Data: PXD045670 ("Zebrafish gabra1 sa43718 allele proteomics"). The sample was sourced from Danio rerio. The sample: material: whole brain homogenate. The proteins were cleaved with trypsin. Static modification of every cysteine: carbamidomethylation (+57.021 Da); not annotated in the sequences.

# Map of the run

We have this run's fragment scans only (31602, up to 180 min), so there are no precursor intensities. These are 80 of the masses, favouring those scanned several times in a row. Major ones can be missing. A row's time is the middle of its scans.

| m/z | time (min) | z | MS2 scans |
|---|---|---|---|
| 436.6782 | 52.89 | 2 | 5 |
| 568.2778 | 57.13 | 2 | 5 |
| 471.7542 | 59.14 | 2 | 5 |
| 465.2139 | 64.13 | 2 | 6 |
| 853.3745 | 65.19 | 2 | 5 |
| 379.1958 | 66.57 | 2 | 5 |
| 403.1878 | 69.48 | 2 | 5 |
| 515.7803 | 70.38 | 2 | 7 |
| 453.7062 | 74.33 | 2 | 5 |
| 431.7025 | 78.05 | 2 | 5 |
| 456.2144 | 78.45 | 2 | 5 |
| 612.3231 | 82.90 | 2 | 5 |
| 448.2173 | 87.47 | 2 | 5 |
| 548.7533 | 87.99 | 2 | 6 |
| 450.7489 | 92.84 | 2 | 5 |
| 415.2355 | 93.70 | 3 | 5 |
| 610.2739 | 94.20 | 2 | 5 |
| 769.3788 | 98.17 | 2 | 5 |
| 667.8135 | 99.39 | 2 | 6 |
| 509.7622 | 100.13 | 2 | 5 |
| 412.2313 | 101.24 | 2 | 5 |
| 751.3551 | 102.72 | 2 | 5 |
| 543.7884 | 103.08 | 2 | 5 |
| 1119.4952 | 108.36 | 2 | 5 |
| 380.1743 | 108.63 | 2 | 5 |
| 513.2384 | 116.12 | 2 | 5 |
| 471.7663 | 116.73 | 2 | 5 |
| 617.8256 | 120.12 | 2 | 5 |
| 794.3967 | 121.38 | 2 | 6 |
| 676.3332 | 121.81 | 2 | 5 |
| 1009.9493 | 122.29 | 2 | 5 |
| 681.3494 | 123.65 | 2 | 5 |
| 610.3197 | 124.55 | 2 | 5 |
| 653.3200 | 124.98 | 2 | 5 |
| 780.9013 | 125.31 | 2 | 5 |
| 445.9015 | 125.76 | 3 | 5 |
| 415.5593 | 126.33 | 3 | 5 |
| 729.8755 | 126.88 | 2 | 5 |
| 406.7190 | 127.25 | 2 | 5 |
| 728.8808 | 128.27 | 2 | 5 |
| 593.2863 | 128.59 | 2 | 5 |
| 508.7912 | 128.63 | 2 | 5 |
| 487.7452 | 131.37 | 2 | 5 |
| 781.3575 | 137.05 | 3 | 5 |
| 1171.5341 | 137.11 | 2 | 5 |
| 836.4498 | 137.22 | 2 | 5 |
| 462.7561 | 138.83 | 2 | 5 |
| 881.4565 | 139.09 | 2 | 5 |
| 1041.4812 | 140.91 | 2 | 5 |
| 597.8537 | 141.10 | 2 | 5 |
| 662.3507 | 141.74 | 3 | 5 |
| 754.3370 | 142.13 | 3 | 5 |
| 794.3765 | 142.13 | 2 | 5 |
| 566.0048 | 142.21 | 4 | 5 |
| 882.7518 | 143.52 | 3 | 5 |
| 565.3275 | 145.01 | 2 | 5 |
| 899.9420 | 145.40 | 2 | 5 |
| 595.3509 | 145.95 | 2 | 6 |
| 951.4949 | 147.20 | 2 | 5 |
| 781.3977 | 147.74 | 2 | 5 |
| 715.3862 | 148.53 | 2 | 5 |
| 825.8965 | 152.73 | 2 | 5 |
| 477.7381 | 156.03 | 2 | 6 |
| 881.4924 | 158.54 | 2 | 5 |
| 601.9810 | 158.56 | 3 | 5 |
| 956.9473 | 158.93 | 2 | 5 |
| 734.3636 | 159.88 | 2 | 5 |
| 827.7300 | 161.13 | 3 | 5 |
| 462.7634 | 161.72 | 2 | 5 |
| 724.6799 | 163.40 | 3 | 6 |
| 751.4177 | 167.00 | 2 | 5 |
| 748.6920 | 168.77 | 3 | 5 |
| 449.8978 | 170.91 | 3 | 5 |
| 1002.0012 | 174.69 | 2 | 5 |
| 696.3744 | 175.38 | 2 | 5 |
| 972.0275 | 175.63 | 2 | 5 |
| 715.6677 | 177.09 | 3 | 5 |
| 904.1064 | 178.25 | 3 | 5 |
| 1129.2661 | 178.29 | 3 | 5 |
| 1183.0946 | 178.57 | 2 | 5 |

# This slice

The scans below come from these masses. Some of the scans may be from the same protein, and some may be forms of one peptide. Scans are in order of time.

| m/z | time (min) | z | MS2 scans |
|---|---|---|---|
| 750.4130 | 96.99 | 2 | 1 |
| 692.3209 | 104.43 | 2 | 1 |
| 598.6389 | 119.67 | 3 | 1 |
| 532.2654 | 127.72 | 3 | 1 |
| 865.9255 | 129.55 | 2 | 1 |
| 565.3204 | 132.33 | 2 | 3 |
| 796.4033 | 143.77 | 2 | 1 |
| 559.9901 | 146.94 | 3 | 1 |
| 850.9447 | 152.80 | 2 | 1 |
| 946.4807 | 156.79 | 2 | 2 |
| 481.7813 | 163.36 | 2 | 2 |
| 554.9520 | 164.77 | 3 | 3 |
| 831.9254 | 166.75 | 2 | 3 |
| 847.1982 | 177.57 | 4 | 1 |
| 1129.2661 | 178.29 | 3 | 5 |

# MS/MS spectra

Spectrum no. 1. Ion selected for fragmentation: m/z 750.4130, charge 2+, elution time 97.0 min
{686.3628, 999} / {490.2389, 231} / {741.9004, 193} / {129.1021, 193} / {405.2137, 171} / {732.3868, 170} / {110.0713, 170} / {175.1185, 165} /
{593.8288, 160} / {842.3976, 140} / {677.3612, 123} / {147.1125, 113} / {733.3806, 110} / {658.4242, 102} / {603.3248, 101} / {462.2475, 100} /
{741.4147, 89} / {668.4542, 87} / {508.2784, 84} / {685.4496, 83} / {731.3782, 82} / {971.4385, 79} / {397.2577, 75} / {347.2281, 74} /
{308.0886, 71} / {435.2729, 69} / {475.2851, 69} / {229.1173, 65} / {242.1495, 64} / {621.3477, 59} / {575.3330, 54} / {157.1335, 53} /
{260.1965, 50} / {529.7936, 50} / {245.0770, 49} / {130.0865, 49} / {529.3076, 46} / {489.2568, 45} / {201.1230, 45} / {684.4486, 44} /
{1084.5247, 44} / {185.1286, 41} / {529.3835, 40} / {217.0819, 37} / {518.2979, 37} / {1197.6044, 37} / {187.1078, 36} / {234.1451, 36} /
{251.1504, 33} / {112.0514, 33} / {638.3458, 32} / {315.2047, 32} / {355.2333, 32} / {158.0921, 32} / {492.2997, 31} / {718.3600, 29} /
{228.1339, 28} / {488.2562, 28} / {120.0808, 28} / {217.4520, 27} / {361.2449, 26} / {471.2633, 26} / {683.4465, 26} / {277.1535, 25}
Match: ALEERQDEILRK
Reliability: almost certain, 99%
Also possible: none in contention
Fragment assignments: [(129.1021, "y1-H2O+"), (130.0865, "y1-NH3+"), (147.1125, "y1+"), (157.1335, "a2+"), (185.1286, "b2+"), (529.3076, "y8++"), (529.3835, "y4+"), (593.8288, "y9++"), (658.4242, "y5+"), (677.3612, "b11++"), (741.9004, "prec-NH3++"), (842.3976, "b7+"), (971.4385, "b8+"), (1084.5247, "b9+"), (1197.6044, "b10+")]

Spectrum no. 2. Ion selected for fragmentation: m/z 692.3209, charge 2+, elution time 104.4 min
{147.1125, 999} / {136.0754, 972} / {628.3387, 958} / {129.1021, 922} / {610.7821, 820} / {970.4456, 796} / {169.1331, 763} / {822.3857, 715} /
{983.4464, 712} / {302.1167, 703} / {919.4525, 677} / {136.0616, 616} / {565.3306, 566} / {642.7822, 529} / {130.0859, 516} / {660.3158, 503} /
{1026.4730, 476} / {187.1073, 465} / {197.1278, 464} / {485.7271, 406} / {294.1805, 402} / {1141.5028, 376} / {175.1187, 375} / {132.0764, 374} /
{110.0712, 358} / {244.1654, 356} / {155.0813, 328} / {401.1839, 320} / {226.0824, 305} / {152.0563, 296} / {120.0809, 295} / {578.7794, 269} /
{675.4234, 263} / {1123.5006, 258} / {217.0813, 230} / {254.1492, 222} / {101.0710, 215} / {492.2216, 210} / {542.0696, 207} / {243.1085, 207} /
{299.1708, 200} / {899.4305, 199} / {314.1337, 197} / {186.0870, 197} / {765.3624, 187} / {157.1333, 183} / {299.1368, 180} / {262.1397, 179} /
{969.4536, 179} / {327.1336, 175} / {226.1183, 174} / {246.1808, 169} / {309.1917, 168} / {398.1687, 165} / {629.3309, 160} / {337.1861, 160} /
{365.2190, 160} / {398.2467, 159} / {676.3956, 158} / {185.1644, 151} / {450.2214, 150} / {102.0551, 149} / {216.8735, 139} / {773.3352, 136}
Match: VPGM(+15.99)PM(+15.99)SDQYVK
Reliability: almost certain, 99%
Also possible: none in contention
Fragment assignments: [(101.0710, "immonium Q"), (129.1021, "y1-H2O+"), (130.0859, "y1-NH3+"), (136.0754, "immonium Y"), (147.1125, "y1+"), (169.1331, "a2+"), (197.1278, "b2+"), (246.1808, "y2+"), (254.1492, "b3+"), (302.1167, "int PGM(+15.99)"), (337.1861, "b4-CH4SO+"), (401.1839, "b4+"), (610.7821, "y11-CH4SO++"), (642.7822, "y11++"), (660.3158, "prec-CH4SO++"), (919.4525, "y8-CH4SO+"), (983.4464, "y8+"), (1123.5006, "y10-CH4SO+")]

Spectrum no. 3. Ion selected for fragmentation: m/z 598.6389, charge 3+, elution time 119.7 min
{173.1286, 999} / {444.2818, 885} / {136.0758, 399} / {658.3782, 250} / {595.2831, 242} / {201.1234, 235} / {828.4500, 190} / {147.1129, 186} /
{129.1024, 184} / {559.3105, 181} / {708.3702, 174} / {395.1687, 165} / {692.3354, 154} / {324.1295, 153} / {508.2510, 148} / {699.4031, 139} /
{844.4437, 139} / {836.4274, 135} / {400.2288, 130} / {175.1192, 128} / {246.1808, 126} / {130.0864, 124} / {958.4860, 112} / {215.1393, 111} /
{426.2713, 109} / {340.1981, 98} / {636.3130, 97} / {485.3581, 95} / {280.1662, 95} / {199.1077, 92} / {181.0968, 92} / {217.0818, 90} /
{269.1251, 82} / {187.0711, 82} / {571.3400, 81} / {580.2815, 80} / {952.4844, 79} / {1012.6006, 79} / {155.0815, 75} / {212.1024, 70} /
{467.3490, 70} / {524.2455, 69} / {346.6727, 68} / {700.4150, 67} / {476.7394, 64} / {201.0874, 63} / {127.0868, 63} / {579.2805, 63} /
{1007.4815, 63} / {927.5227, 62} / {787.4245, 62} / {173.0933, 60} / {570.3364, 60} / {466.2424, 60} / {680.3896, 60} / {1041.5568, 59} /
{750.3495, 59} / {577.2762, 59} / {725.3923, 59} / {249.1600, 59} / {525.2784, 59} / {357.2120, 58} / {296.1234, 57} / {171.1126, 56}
Match: SLGEHALQNGEVDPTVK
Reliability: almost certain, 99%
Also possible: none in contention
Fragment assignments: [(129.1024, "y1-H2O+"), (130.0864, "y1-NH3+"), (147.1129, "y1+"), (171.1126, "int LG"), (173.1286, "a2+"), (181.0968, "int PT-H2O"), (187.0711, "int GE"), (199.1077, "int PT"), (201.1234, "b2+"), (246.1808, "y2+"), (324.1295, "int GEH"), (395.1687, "int GEHA"), (426.2713, "y4-H2O+"), (444.2818, "y4+"), (524.2455, "b5+"), (559.3105, "y5+"), (577.2762, "b6-H2O+"), (595.2831, "b6+"), (658.3782, "y6+"), (708.3702, "b7+"), (787.4245, "y7+"), (836.4274, "b8+"), (844.4437, "y8+"), (958.4860, "y9+"), (1007.4815, "b10+")]

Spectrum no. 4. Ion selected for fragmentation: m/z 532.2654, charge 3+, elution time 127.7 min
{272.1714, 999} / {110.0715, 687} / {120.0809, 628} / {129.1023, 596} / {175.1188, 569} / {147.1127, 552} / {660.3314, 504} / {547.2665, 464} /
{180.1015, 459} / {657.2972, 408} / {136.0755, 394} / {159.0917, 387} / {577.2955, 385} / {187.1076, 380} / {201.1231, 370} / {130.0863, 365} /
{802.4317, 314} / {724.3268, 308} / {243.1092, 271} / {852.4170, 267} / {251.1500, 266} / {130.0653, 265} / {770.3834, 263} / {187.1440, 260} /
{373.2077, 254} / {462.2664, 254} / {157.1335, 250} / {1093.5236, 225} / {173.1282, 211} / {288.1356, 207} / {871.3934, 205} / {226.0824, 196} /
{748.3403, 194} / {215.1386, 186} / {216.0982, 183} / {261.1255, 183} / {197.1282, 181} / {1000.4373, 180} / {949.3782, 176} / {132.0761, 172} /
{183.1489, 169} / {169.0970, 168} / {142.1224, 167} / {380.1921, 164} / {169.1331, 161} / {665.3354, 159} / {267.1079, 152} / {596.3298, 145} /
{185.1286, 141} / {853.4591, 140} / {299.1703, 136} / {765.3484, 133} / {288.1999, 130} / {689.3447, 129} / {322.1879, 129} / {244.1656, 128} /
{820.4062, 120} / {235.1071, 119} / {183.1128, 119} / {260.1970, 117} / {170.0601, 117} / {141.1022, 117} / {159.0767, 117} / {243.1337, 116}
Match: LTWTPGDEHNSPIK
Reliability: highly likely, 90%
Also possible: none in contention
Fragment assignments: [(110.0715, "immonium H"), (129.1023, "y1-H2O+"), (130.0863, "y1-NH3+"), (147.1127, "y1+"), (159.0917, "immonium W"), (187.1440, "a2+"), (197.1282, "b2-H2O+"), (215.1386, "b2+"), (260.1970, "y2+"), (547.2665, "y10++"), (1093.5236, "y10+")]

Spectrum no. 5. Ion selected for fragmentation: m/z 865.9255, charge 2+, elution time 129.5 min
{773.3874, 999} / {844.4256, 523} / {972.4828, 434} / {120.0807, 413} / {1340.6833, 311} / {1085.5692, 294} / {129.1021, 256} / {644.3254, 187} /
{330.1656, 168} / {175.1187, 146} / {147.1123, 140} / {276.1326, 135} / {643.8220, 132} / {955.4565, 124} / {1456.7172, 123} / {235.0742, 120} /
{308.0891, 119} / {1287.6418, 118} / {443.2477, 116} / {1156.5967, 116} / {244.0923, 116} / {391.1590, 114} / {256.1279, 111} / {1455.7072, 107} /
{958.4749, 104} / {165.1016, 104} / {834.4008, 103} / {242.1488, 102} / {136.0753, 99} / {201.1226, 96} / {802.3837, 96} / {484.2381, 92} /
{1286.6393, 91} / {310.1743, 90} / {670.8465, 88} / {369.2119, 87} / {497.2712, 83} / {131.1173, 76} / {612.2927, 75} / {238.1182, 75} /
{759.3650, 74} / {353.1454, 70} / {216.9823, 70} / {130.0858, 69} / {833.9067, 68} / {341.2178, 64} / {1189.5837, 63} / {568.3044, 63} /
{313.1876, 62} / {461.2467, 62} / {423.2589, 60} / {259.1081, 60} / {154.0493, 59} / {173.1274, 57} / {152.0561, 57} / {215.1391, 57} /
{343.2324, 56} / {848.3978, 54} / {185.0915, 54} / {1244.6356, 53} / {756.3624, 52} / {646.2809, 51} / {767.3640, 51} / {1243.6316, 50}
Match: FQDPSALQAPGSAGTQR
Reliability: almost certain, 99%
Also possible: none in contention
Fragment assignments: [(120.0807, "immonium F"), (175.1187, "y1+"), (185.0915, "int PS"), (238.1182, "int PSA-H2O"), (242.1488, "int LQ"), (244.0923, "int QD"), (256.1279, "int PSA"), (259.1081, "b2-NH3+"), (276.1326, "b2+"), (313.1876, "int ALQ"), (369.2119, "int PSAL"), (391.1590, "b3+"), (461.2467, "y4+"), (497.2712, "int PSALQ"), (568.3044, "int PSALQA"), (646.2809, "b6+"), (670.8465, "y14++"), (756.3624, "y8-NH3+"), (759.3650, "b7+"), (773.3874, "y8+"), (844.4256, "y9+"), (955.4565, "y10-NH3+"), (958.4749, "b9+"), (972.4828, "y10+"), (1085.5692, "y11+"), (1156.5967, "y12+"), (1243.6316, "y13+"), (1244.6356, "y13+ isotope"), (1340.6833, "y14+"), (1455.7072, "y15+"), (1456.7172, "y15+ isotope")]

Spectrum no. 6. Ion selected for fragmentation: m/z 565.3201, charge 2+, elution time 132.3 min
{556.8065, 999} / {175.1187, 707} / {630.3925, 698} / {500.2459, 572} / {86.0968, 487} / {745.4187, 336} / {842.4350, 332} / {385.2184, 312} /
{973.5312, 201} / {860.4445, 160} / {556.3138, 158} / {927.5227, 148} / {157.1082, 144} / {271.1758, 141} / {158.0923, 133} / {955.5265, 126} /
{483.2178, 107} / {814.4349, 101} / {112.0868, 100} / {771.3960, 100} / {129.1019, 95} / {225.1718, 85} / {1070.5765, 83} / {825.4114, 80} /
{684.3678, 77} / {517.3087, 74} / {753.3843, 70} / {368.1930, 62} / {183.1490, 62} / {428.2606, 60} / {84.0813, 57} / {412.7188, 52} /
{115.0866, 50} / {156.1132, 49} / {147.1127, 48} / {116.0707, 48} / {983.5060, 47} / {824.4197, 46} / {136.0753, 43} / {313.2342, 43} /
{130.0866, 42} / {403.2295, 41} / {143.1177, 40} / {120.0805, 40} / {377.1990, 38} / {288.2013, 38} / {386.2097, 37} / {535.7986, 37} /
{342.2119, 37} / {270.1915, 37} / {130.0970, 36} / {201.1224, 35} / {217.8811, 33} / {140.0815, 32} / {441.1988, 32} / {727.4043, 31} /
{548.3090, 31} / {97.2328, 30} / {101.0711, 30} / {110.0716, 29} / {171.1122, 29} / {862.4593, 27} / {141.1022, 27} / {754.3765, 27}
Match: RLDDLASAIR
Reliability: almost certain, 99%
Also possible: none in contention
Fragment assignments: [(86.0968, "immonium L/I"), (112.0868, "immonium R-NH3"), (157.1082, "y1-H2O+"), (158.0923, "y1-NH3+"), (175.1187, "y1+"), (270.1915, "b2+"), (271.1758, "y2-NH3+"), (288.2013, "y2+"), (342.2119, "y3-NH3+"), (368.1930, "b3-NH3+"), (377.1990, "b7-H2O++"), (385.2184, "b3+"), (412.7188, "b8-H2O++"), (428.2606, "y4-H2O+"), (483.2178, "b4-NH3+"), (500.2459, "b4+"), (517.3087, "y5+"), (556.3138, "prec-H2O++"), (556.8065, "prec-NH3++"), (630.3925, "y6+"), (684.3678, "b6+"), (727.4043, "y7-H2O+"), (745.4187, "y7+"), (753.3843, "b7-H2O+"), (754.3765, "b7-NH3+"), (771.3960, "b7+"), (814.4349, "a8+"), (824.4197, "b8-H2O+"), (825.4114, "b8-NH3+"), (842.4350, "b8+"), (860.4445, "y8+"), (927.5227, "a9+"), (955.5265, "b9+"), (973.5312, "y9+")]

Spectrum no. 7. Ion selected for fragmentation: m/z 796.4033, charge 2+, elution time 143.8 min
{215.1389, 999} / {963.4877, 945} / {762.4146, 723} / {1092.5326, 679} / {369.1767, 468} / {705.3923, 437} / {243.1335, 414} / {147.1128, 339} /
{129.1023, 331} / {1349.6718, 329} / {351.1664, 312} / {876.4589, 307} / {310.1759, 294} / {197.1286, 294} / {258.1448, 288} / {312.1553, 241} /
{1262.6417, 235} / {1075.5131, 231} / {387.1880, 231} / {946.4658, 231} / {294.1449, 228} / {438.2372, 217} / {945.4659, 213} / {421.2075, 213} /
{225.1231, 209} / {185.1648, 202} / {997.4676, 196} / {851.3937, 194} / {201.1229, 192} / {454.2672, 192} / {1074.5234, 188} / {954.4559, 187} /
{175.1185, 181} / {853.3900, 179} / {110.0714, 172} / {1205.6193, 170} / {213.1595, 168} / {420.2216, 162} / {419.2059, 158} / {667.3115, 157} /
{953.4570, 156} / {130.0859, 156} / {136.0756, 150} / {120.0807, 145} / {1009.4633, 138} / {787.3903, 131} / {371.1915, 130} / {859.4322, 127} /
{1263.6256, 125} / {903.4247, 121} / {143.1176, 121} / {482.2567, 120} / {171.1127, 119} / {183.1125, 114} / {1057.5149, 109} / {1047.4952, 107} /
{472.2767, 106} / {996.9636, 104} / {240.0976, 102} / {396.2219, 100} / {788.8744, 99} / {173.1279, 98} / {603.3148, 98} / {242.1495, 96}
Match: ELSGLESNGPGLQYK
Reliability: almost certain, 99%
Also possible: none in contention
Fragment assignments: [(129.1023, "y1-H2O+"), (130.0859, "y1-NH3+"), (136.0756, "immonium Y"), (143.1176, "int GL-CO"), (147.1128, "y1+"), (171.1127, "int GL"), (173.1279, "int LS-CO"), (183.1125, "int LS-H2O"), (201.1229, "int LS"), (215.1389, "a2+"), (225.1231, "b2-H2O+"), (242.1495, "int LQ"), (243.1335, "b2+"), (258.1448, "int LSG"), (310.1759, "y2+"), (312.1553, "b3-H2O+"), (369.1767, "b4-H2O+"), (387.1880, "b4+"), (396.2219, "int PGLQ"), (420.2216, "y3-H2O+"), (421.2075, "y3-NH3+"), (438.2372, "y3+"), (603.3148, "y11++"), (705.3923, "y6+"), (762.4146, "y7+"), (787.3903, "prec-H2O++"), (859.4322, "y8-NH3+"), (876.4589, "y8+"), (946.4658, "y9-NH3+"), (963.4877, "y9+"), (1074.5234, "y10-H2O+"), (1075.5131, "y10-NH3+"), (1092.5326, "y10+"), (1205.6193, "y11+"), (1262.6417, "y12+"), (1349.6718, "y13+")]

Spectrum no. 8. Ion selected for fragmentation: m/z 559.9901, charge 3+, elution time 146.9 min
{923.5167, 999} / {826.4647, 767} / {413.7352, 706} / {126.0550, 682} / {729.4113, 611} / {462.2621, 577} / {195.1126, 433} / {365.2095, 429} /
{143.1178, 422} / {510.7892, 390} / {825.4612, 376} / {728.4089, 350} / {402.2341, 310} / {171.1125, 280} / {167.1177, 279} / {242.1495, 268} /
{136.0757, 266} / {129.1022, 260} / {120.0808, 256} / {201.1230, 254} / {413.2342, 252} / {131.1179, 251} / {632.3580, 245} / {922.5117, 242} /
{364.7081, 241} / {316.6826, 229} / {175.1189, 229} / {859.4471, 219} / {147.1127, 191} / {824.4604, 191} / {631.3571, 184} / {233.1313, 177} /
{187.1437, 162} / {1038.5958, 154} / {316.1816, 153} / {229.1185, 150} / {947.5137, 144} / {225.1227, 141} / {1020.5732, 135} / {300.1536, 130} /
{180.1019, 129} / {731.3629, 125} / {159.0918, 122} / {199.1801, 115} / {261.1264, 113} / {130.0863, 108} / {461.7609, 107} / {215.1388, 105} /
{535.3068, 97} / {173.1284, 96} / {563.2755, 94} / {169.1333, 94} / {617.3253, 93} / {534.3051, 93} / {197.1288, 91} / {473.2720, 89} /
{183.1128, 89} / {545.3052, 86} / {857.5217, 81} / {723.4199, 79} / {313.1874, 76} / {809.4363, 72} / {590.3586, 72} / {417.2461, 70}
Match: IQAVEVTITHLAPGTK
Reliability: highly likely, 90%
Also possible: none in contention
Fragment assignments: [(129.1022, "y1-H2O+"), (130.0863, "y1-NH3+"), (147.1127, "y1+"), (225.1227, "b2-NH3+"), (242.1495, "b2+"), (313.1874, "b3+"), (402.2341, "y4+"), (473.2720, "y5+"), (723.4199, "y7+"), (824.4604, "y8+"), (1020.5732, "y10-H2O+"), (1038.5958, "y10+")]

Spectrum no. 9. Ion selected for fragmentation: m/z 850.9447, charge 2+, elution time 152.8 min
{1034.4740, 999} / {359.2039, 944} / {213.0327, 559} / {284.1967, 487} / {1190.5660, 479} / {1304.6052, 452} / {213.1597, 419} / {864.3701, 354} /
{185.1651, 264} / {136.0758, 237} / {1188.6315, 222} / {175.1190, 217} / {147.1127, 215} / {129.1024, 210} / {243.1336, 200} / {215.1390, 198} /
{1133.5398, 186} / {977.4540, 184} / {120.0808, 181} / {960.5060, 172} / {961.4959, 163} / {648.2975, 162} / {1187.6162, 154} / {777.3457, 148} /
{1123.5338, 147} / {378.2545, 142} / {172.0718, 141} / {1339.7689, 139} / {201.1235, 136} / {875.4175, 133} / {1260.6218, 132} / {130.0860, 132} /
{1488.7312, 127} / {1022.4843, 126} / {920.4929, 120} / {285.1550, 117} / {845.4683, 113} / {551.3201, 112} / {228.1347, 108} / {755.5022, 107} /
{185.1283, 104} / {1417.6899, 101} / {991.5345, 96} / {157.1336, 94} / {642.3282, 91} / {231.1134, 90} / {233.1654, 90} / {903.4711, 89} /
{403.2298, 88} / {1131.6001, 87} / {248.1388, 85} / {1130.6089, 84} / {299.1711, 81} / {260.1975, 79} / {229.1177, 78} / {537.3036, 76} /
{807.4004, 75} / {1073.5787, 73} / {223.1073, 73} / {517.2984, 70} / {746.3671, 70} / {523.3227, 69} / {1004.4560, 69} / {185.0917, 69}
Match: VLALNGVGLSESSDPSR
Reliability: almost certain, 99%
Also possible: none in contention
Fragment assignments: [(157.1336, "int LA-CO"), (172.0718, "int NG"), (175.1190, "y1+"), (185.0917, "int PS"), (185.1283, "int LA"), (185.1651, "a2+"), (201.1235, "int LS"), (213.1597, "b2+"), (228.1347, "int LN"), (284.1967, "b3+"), (285.1550, "int LNG"), (299.1711, "int ALN"), (359.2039, "y3+"), (551.3201, "b6-NH3+"), (648.2975, "y6+"), (864.3701, "y8+"), (977.4540, "y9+"), (1034.4740, "y10+"), (1133.5398, "y11+"), (1190.5660, "y12+"), (1304.6052, "y13+"), (1417.6899, "y14+"), (1488.7312, "y15+")]

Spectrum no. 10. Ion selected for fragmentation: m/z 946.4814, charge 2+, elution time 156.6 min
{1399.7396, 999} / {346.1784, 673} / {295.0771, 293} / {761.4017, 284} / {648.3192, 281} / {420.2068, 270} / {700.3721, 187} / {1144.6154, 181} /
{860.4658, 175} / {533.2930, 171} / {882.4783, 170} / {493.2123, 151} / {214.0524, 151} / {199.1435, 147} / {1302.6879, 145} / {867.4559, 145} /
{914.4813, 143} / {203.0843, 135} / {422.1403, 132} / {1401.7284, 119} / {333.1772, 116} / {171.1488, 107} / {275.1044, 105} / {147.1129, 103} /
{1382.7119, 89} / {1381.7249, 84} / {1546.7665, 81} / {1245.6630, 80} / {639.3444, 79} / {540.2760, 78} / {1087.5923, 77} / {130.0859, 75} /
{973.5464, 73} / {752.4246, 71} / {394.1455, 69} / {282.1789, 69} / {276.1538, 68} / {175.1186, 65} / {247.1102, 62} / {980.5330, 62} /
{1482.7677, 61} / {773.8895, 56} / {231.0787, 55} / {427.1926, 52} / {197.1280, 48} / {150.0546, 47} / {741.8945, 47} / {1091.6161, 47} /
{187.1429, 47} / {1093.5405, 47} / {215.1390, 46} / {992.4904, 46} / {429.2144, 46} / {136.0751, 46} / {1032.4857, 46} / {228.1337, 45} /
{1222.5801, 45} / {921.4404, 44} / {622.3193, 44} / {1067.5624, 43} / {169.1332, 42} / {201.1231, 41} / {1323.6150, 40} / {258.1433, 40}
Match: VVM(+15.99)M(+15.99)PGTGNLVIDISGEK
Reliability: almost certain, 99%
Also possible: none in contention
Fragment assignments: [(130.0859, "y1-NH3+"), (147.1129, "y1+"), (171.1488, "a2+"), (199.1435, "b2+"), (201.1231, "int IS"), (228.1337, "int NL"), (247.1102, "int VM(+15.99)"), (258.1433, "y2-H2O+"), (276.1538, "y2+"), (282.1789, "b3-CH4SO+"), (295.0771, "int M(+15.99)M(+15.99)"), (333.1772, "y3+"), (346.1784, "b3+"), (394.1455, "int VM(+15.99)M(+15.99)"), (420.2068, "y4+"), (427.1926, "int PGTGN"), (429.2144, "b4-CH4SO+"), (493.2123, "b4+"), (533.2930, "y5+"), (540.2760, "int PGTGNL"), (648.3192, "y6+"), (700.3721, "y14++"), (741.8945, "y15-CH4SO++"), (761.4017, "y7+"), (773.8895, "y15++"), (860.4658, "y8+"), (914.4813, "prec-CH4SO++"), (973.5464, "y9+"), (1032.4857, "b10+"), (1087.5923, "y10+"), (1144.6154, "y11+"), (1245.6630, "y12+"), (1302.6879, "y13+"), (1381.7249, "y14-H2O+"), (1382.7119, "y14-NH3+"), (1399.7396, "y14+"), (1482.7677, "y15-CH4SO+"), (1546.7665, "y15+")]

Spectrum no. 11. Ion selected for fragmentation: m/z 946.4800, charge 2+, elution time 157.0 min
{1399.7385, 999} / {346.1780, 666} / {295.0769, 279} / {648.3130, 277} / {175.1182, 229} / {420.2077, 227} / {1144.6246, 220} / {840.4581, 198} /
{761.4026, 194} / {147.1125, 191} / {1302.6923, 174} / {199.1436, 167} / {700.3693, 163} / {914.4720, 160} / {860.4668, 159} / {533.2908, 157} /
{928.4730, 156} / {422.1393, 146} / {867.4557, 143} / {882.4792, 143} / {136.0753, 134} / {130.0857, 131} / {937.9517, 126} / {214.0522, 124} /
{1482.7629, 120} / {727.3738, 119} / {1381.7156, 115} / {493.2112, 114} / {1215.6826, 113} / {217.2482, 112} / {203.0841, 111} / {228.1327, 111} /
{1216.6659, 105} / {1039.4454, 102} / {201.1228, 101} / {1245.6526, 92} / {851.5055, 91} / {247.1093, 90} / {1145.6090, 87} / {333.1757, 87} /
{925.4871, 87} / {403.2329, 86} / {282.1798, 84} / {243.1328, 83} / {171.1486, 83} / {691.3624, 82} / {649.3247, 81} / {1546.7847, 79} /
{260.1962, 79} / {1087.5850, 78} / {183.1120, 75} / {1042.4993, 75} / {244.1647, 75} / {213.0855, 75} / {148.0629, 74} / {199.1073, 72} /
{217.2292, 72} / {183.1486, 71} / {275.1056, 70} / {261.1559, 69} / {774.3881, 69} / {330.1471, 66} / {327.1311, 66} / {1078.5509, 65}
The same precursor as scan 10 and at about the same time. The peaks in common include scan 10's y8+, y10+, y11+, y12+, y13+, y14+, y14++ and y15+.
Match: VVM(+15.99)M(+15.99)PGTGNLVIDISGEK
Reliability: almost certain, 99%
Also possible: none in contention
Fragment assignments: [(130.0857, "y1-NH3+"), (147.1125, "y1+"), (171.1486, "a2+"), (183.1120, "int IS-H2O"), (199.1436, "b2+"), (201.1228, "int IS"), (228.1327, "int NL"), (247.1093, "int VM(+15.99)"), (282.1798, "b3-CH4SO+"), (295.0769, "int M(+15.99)M(+15.99)"), (333.1757, "y3+"), (346.1780, "b3+"), (420.2077, "y4+"), (493.2112, "b4+"), (533.2908, "y5+"), (648.3130, "y6+"), (691.3624, "y14-H2O++"), (700.3693, "y14++"), (761.4026, "y7+"), (860.4668, "y8+"), (914.4720, "prec-CH4SO++"), (937.9517, "prec-NH3++"), (1087.5850, "y10+"), (1144.6246, "y11+"), (1245.6526, "y12+"), (1302.6923, "y13+"), (1381.7156, "y14-H2O+"), (1399.7385, "y14+"), (1546.7847, "y15+")]

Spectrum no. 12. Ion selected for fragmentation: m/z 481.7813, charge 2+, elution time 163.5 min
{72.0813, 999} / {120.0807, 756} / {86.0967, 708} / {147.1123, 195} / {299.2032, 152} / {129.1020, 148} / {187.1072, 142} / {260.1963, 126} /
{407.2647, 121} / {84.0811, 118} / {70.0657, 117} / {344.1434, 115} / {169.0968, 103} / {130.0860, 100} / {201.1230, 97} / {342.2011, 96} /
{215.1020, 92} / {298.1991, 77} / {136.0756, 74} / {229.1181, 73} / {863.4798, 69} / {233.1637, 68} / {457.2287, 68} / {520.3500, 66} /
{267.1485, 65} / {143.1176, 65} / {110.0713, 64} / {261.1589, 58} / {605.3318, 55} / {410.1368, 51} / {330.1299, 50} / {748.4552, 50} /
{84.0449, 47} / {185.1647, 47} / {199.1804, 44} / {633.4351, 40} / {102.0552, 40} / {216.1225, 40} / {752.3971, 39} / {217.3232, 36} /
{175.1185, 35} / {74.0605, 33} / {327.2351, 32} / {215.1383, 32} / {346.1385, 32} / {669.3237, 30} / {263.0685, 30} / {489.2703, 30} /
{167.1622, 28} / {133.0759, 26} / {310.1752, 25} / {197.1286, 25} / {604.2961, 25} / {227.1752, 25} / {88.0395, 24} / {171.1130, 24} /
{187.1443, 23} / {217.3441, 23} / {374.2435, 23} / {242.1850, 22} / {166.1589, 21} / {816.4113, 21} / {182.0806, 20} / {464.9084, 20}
Match: VDDILFLK
Reliability: almost certain, 99%
Also possible: none in contention
Fragment assignments: [(72.0813, "immonium V"), (84.0811, "immonium K-NH3"), (86.0967, "immonium L/I"), (88.0395, "immonium D"), (120.0807, "immonium F"), (129.1020, "y1-H2O+"), (130.0860, "y1-NH3+"), (147.1123, "y1+"), (187.1072, "a2+"), (199.1804, "int IL-CO"), (201.1230, "int DI-CO"), (215.1020, "b2+"), (227.1752, "int IL"), (229.1181, "int DI"), (233.1637, "int LF-CO"), (242.1850, "y2-H2O+"), (260.1963, "y2+"), (261.1589, "int LF"), (330.1299, "b3+"), (342.2011, "int DIL"), (344.1434, "int DDI"), (374.2435, "int ILF"), (407.2647, "y3+"), (457.2287, "int DDIL"), (489.2703, "int DILF"), (520.3500, "y4+"), (633.4351, "y5+"), (748.4552, "y6+"), (863.4798, "y7+")]

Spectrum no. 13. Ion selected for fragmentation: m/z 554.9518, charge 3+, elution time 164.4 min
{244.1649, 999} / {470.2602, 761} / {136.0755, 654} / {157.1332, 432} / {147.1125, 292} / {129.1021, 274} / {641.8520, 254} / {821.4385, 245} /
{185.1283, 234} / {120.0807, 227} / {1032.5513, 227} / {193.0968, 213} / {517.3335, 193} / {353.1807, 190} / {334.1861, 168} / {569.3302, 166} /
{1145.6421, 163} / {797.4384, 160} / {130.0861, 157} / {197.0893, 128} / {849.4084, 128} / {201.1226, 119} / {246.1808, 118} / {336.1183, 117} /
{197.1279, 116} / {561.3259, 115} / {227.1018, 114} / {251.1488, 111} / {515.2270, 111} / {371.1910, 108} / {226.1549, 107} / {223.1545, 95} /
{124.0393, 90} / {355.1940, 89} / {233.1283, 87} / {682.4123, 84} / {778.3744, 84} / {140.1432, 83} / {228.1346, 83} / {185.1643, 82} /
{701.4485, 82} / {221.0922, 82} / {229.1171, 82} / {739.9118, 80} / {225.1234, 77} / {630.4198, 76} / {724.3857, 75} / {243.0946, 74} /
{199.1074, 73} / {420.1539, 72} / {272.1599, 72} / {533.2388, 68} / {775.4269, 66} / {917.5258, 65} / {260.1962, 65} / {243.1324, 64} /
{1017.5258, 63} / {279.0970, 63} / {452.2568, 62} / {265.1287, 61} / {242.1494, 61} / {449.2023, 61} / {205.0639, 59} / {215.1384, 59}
Match: GM(+15.99)NTLIGYDLVPEPK
Reliability: almost certain, 99%
Also possible: none in contention
Fragment assignments: [(129.1021, "y1-H2O+"), (130.0861, "y1-NH3+"), (136.0755, "immonium Y"), (147.1125, "y1+"), (205.0639, "b2+"), (226.1549, "y2-H2O+"), (244.1649, "y2+"), (336.1183, "int GYD"), (355.1940, "y3-H2O+"), (420.1539, "b4+"), (449.2023, "int IGYD"), (470.2602, "y4+"), (515.2270, "b5-H2O+"), (533.2388, "b5+"), (569.3302, "y5+"), (682.4123, "y6+"), (797.4384, "y7+"), (1017.5258, "y9+")]
Likely co-fragmented peptide: IAPVHIDSEAISALVK [z=3] - b2+ 185.1283, y2+ 246.1808, y5+ 517.3335, y6+ 630.4198, y9+ 917.5258, y10+ 1032.5513, y11+ 1145.6421

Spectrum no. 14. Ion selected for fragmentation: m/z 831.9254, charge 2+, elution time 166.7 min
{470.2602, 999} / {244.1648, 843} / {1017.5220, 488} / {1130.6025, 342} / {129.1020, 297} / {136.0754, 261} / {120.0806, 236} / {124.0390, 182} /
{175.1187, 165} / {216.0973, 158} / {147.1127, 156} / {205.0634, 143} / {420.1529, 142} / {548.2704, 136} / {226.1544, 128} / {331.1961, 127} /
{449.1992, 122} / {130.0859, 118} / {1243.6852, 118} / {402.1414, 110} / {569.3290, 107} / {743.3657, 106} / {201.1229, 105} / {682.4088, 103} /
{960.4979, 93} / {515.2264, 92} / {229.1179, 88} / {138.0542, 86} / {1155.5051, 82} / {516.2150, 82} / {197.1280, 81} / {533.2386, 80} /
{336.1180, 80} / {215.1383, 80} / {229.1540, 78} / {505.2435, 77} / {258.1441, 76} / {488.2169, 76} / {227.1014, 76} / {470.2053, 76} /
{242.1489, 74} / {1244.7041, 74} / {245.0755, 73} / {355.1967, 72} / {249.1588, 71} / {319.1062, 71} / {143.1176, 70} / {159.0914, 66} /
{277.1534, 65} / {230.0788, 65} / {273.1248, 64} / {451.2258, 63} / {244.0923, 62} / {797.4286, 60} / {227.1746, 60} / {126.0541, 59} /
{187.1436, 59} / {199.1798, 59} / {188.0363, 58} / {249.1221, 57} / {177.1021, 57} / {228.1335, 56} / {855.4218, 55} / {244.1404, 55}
Same neutral mass as scan 13, in a different charge state, but 2 min later. Shared peaks include that scan's b5+, y1+, y2+, y4+, y5+, y6+, y7+ and y9+.
Match: GM(+15.99)NTLIGYDLVPEPK
Reliability: almost certain, 99%
Also possible: none in contention
Fragment assignments: [(129.1020, "y1-H2O+"), (130.0859, "y1-NH3+"), (136.0754, "immonium Y"), (147.1127, "y1+"), (187.1436, "int TL-CO"), (197.1280, "int VP"), (199.1798, "int LI-CO"), (201.1229, "int DL-CO"), (205.0634, "b2+"), (215.1383, "int TL"), (216.0973, "int NT"), (226.1544, "y2-H2O+"), (227.1014, "int PE"), (227.1746, "int LI"), (229.1179, "int DL"), (244.1648, "y2+"), (319.1062, "b3+"), (336.1180, "int GYD"), (355.1967, "y3-H2O+"), (402.1414, "b4-H2O+"), (420.1529, "b4+"), (449.1992, "int IGYD"), (470.2602, "y4+"), (505.2435, "a5+"), (515.2264, "b5-H2O+"), (516.2150, "b5-NH3+"), (533.2386, "b5+"), (569.3290, "y5+"), (682.4088, "y6+"), (797.4286, "y7+"), (960.4979, "y8+"), (1017.5220, "y9+"), (1130.6025, "y10+"), (1243.6852, "y11+")]

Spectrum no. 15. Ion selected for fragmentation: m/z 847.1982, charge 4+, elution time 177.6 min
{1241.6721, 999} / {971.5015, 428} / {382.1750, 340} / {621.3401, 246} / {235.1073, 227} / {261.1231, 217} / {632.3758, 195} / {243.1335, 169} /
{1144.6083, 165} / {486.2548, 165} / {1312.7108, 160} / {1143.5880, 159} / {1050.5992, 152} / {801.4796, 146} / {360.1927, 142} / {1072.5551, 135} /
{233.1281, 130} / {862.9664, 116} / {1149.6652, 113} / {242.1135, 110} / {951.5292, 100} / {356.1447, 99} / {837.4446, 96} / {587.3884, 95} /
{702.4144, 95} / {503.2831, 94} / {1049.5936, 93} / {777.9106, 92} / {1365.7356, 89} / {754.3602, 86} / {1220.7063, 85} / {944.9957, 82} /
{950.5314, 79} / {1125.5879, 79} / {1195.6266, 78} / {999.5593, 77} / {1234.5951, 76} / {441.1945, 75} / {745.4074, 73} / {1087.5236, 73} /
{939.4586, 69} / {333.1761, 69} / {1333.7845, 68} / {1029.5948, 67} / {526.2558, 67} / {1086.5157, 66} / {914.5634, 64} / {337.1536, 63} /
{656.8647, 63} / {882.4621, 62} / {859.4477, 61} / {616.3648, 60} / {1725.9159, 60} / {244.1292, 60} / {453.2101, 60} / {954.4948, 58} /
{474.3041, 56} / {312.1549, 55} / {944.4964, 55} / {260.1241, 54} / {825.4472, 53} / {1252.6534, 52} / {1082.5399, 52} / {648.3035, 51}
Match: EIYPYVIQELRPTLDELGIATPEELGIDKA
Reliability: highly likely, 90%
Also possible: none in contention
Fragment assignments: [(243.1335, "b2+"), (333.1761, "y3+"), (356.1447, "int PEE"), (360.1927, "int PYV"), (486.2548, "y9++"), (503.2831, "y5+"), (616.3648, "y6+"), (648.3035, "b5-H2O+"), (745.4074, "y7+"), (971.5015, "y9+"), (1072.5551, "y10+"), (1143.5880, "y11+")]

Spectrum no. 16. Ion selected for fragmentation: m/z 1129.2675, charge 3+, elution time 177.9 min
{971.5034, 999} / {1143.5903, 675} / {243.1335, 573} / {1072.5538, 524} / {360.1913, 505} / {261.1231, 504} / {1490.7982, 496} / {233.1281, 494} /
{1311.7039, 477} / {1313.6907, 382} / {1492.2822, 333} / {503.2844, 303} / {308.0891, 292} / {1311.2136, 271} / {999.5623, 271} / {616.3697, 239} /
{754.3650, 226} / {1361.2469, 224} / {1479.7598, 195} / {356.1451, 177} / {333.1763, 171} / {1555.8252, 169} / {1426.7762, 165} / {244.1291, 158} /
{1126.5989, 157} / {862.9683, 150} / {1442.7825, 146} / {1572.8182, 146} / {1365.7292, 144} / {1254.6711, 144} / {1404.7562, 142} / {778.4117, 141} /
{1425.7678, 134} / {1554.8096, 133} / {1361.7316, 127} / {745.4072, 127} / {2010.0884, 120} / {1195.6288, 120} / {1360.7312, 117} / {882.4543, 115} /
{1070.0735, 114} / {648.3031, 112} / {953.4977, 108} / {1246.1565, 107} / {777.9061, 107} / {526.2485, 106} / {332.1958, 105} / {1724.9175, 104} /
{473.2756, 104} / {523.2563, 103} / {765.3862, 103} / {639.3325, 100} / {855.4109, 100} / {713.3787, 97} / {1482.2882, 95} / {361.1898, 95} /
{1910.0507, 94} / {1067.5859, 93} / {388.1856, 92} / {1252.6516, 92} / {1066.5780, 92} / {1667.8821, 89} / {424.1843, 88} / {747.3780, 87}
The same neutral mass as scan 15, at another charge and at about the same time. Shared peaks include that scan's b2+, y3+, y5+, y6+, y7+, y9+, y10+ and y11+.
Match: EIYPYVIQELRPTLDELGIATPEELGIDKA
Reliability: almost certain, 99%
Also possible: none in contention
Fragment assignments: [(233.1281, "int YP-CO"), (243.1335, "b2+"), (244.1291, "int DK"), (261.1231, "int YP"), (333.1763, "y3+"), (356.1451, "int PEE"), (360.1913, "int PYV"), (388.1856, "b3-H2O+"), (424.1843, "int YPY"), (473.2756, "int PYVI"), (503.2844, "y5+"), (523.2563, "int YPYV"), (526.2485, "int PEELG"), (616.3697, "y6+"), (639.3325, "int PEELGI"), (648.3031, "b5-H2O+"), (745.4072, "y7+"), (747.3780, "b6-H2O+"), (765.3862, "b6+"), (778.4117, "y15++"), (953.4977, "y9-H2O+"), (971.5034, "y9+"), (1072.5538, "y10+"), (1143.5903, "y11+"), (1246.1565, "y23-NH3++"), (1254.6711, "y23++"), (1311.2136, "y24++"), (1311.7039, "y24++ isotope"), (1313.6907, "y13+"), (1360.7312, "y25++"), (1404.7562, "b11+"), (1426.7762, "y14+"), (1482.2882, "y27-NH3++"), (1490.7982, "y27++"), (1555.8252, "y15+")]

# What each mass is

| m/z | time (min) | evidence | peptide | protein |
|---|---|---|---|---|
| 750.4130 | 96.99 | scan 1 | ALEERQDEILRK | aimp2 |
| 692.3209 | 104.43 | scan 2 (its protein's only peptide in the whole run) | VPGM(+15.99)PM(+15.99)SDQYVK | ap3d1 (rests on one peptide) |
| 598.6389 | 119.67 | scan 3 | SLGEHALQNGEVDPTVK | aimp2 |
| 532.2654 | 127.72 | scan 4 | LTWTPGDEHNSPIK | nrcama |
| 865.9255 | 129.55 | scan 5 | FQDPSALQAPGSAGTQR | arvcfb |
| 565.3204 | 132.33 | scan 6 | RLDDLASAIR | cox5aa |
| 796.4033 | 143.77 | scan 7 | ELSGLESNGPGLQYK | nrcama |
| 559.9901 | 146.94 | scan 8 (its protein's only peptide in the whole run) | IQAVEVTITHLAPGTK | carhsp1 (rests on one peptide) |
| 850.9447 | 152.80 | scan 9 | VLALNGVGLSESSDPSR | nrcama |
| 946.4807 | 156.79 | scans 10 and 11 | VVM(+15.99)M(+15.99)PGTGNLVIDISGEK | nrcama |
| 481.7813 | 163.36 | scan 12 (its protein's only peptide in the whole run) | VDDILFLK | rbm12bb (rests on one peptide) |
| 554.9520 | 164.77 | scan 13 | GM(+15.99)NTLIGYDLVPEPK | cox5aa |
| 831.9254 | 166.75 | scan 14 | GM(+15.99)NTLIGYDLVPEPK | cox5aa |
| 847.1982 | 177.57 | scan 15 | EIYPYVIQELRPTLDELGIATPEELGIDKA | cox5aa |
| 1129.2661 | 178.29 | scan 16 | EIYPYVIQELRPTLDELGIATPEELGIDKA | cox5aa |

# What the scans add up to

- Scans 1 and 3: 2 peptides of Aminoacyl tRNA synthase complex-interacting multifunctional protein 2 (aimp2, Q7T3C0). These scans cover residues 34-62 of its 321 residues.
- Scans 4, 7, 9, 10 and 11: 4 peptides of Neural cell adhesion molecule L1 (nrcama, A0A8M2BC02). These scans cover residues 95-112, 664-677, 720-736 and 768-782 of its 1324 residues.
- Scans 6, 13, 14, 15 and 16: 3 peptides of Cytochrome c oxidase subunit 5A, mitochondrial (cox5aa, Q4VBU7). These scans cover residues 64-78, 89-98 and 112-141 of its 141 residues.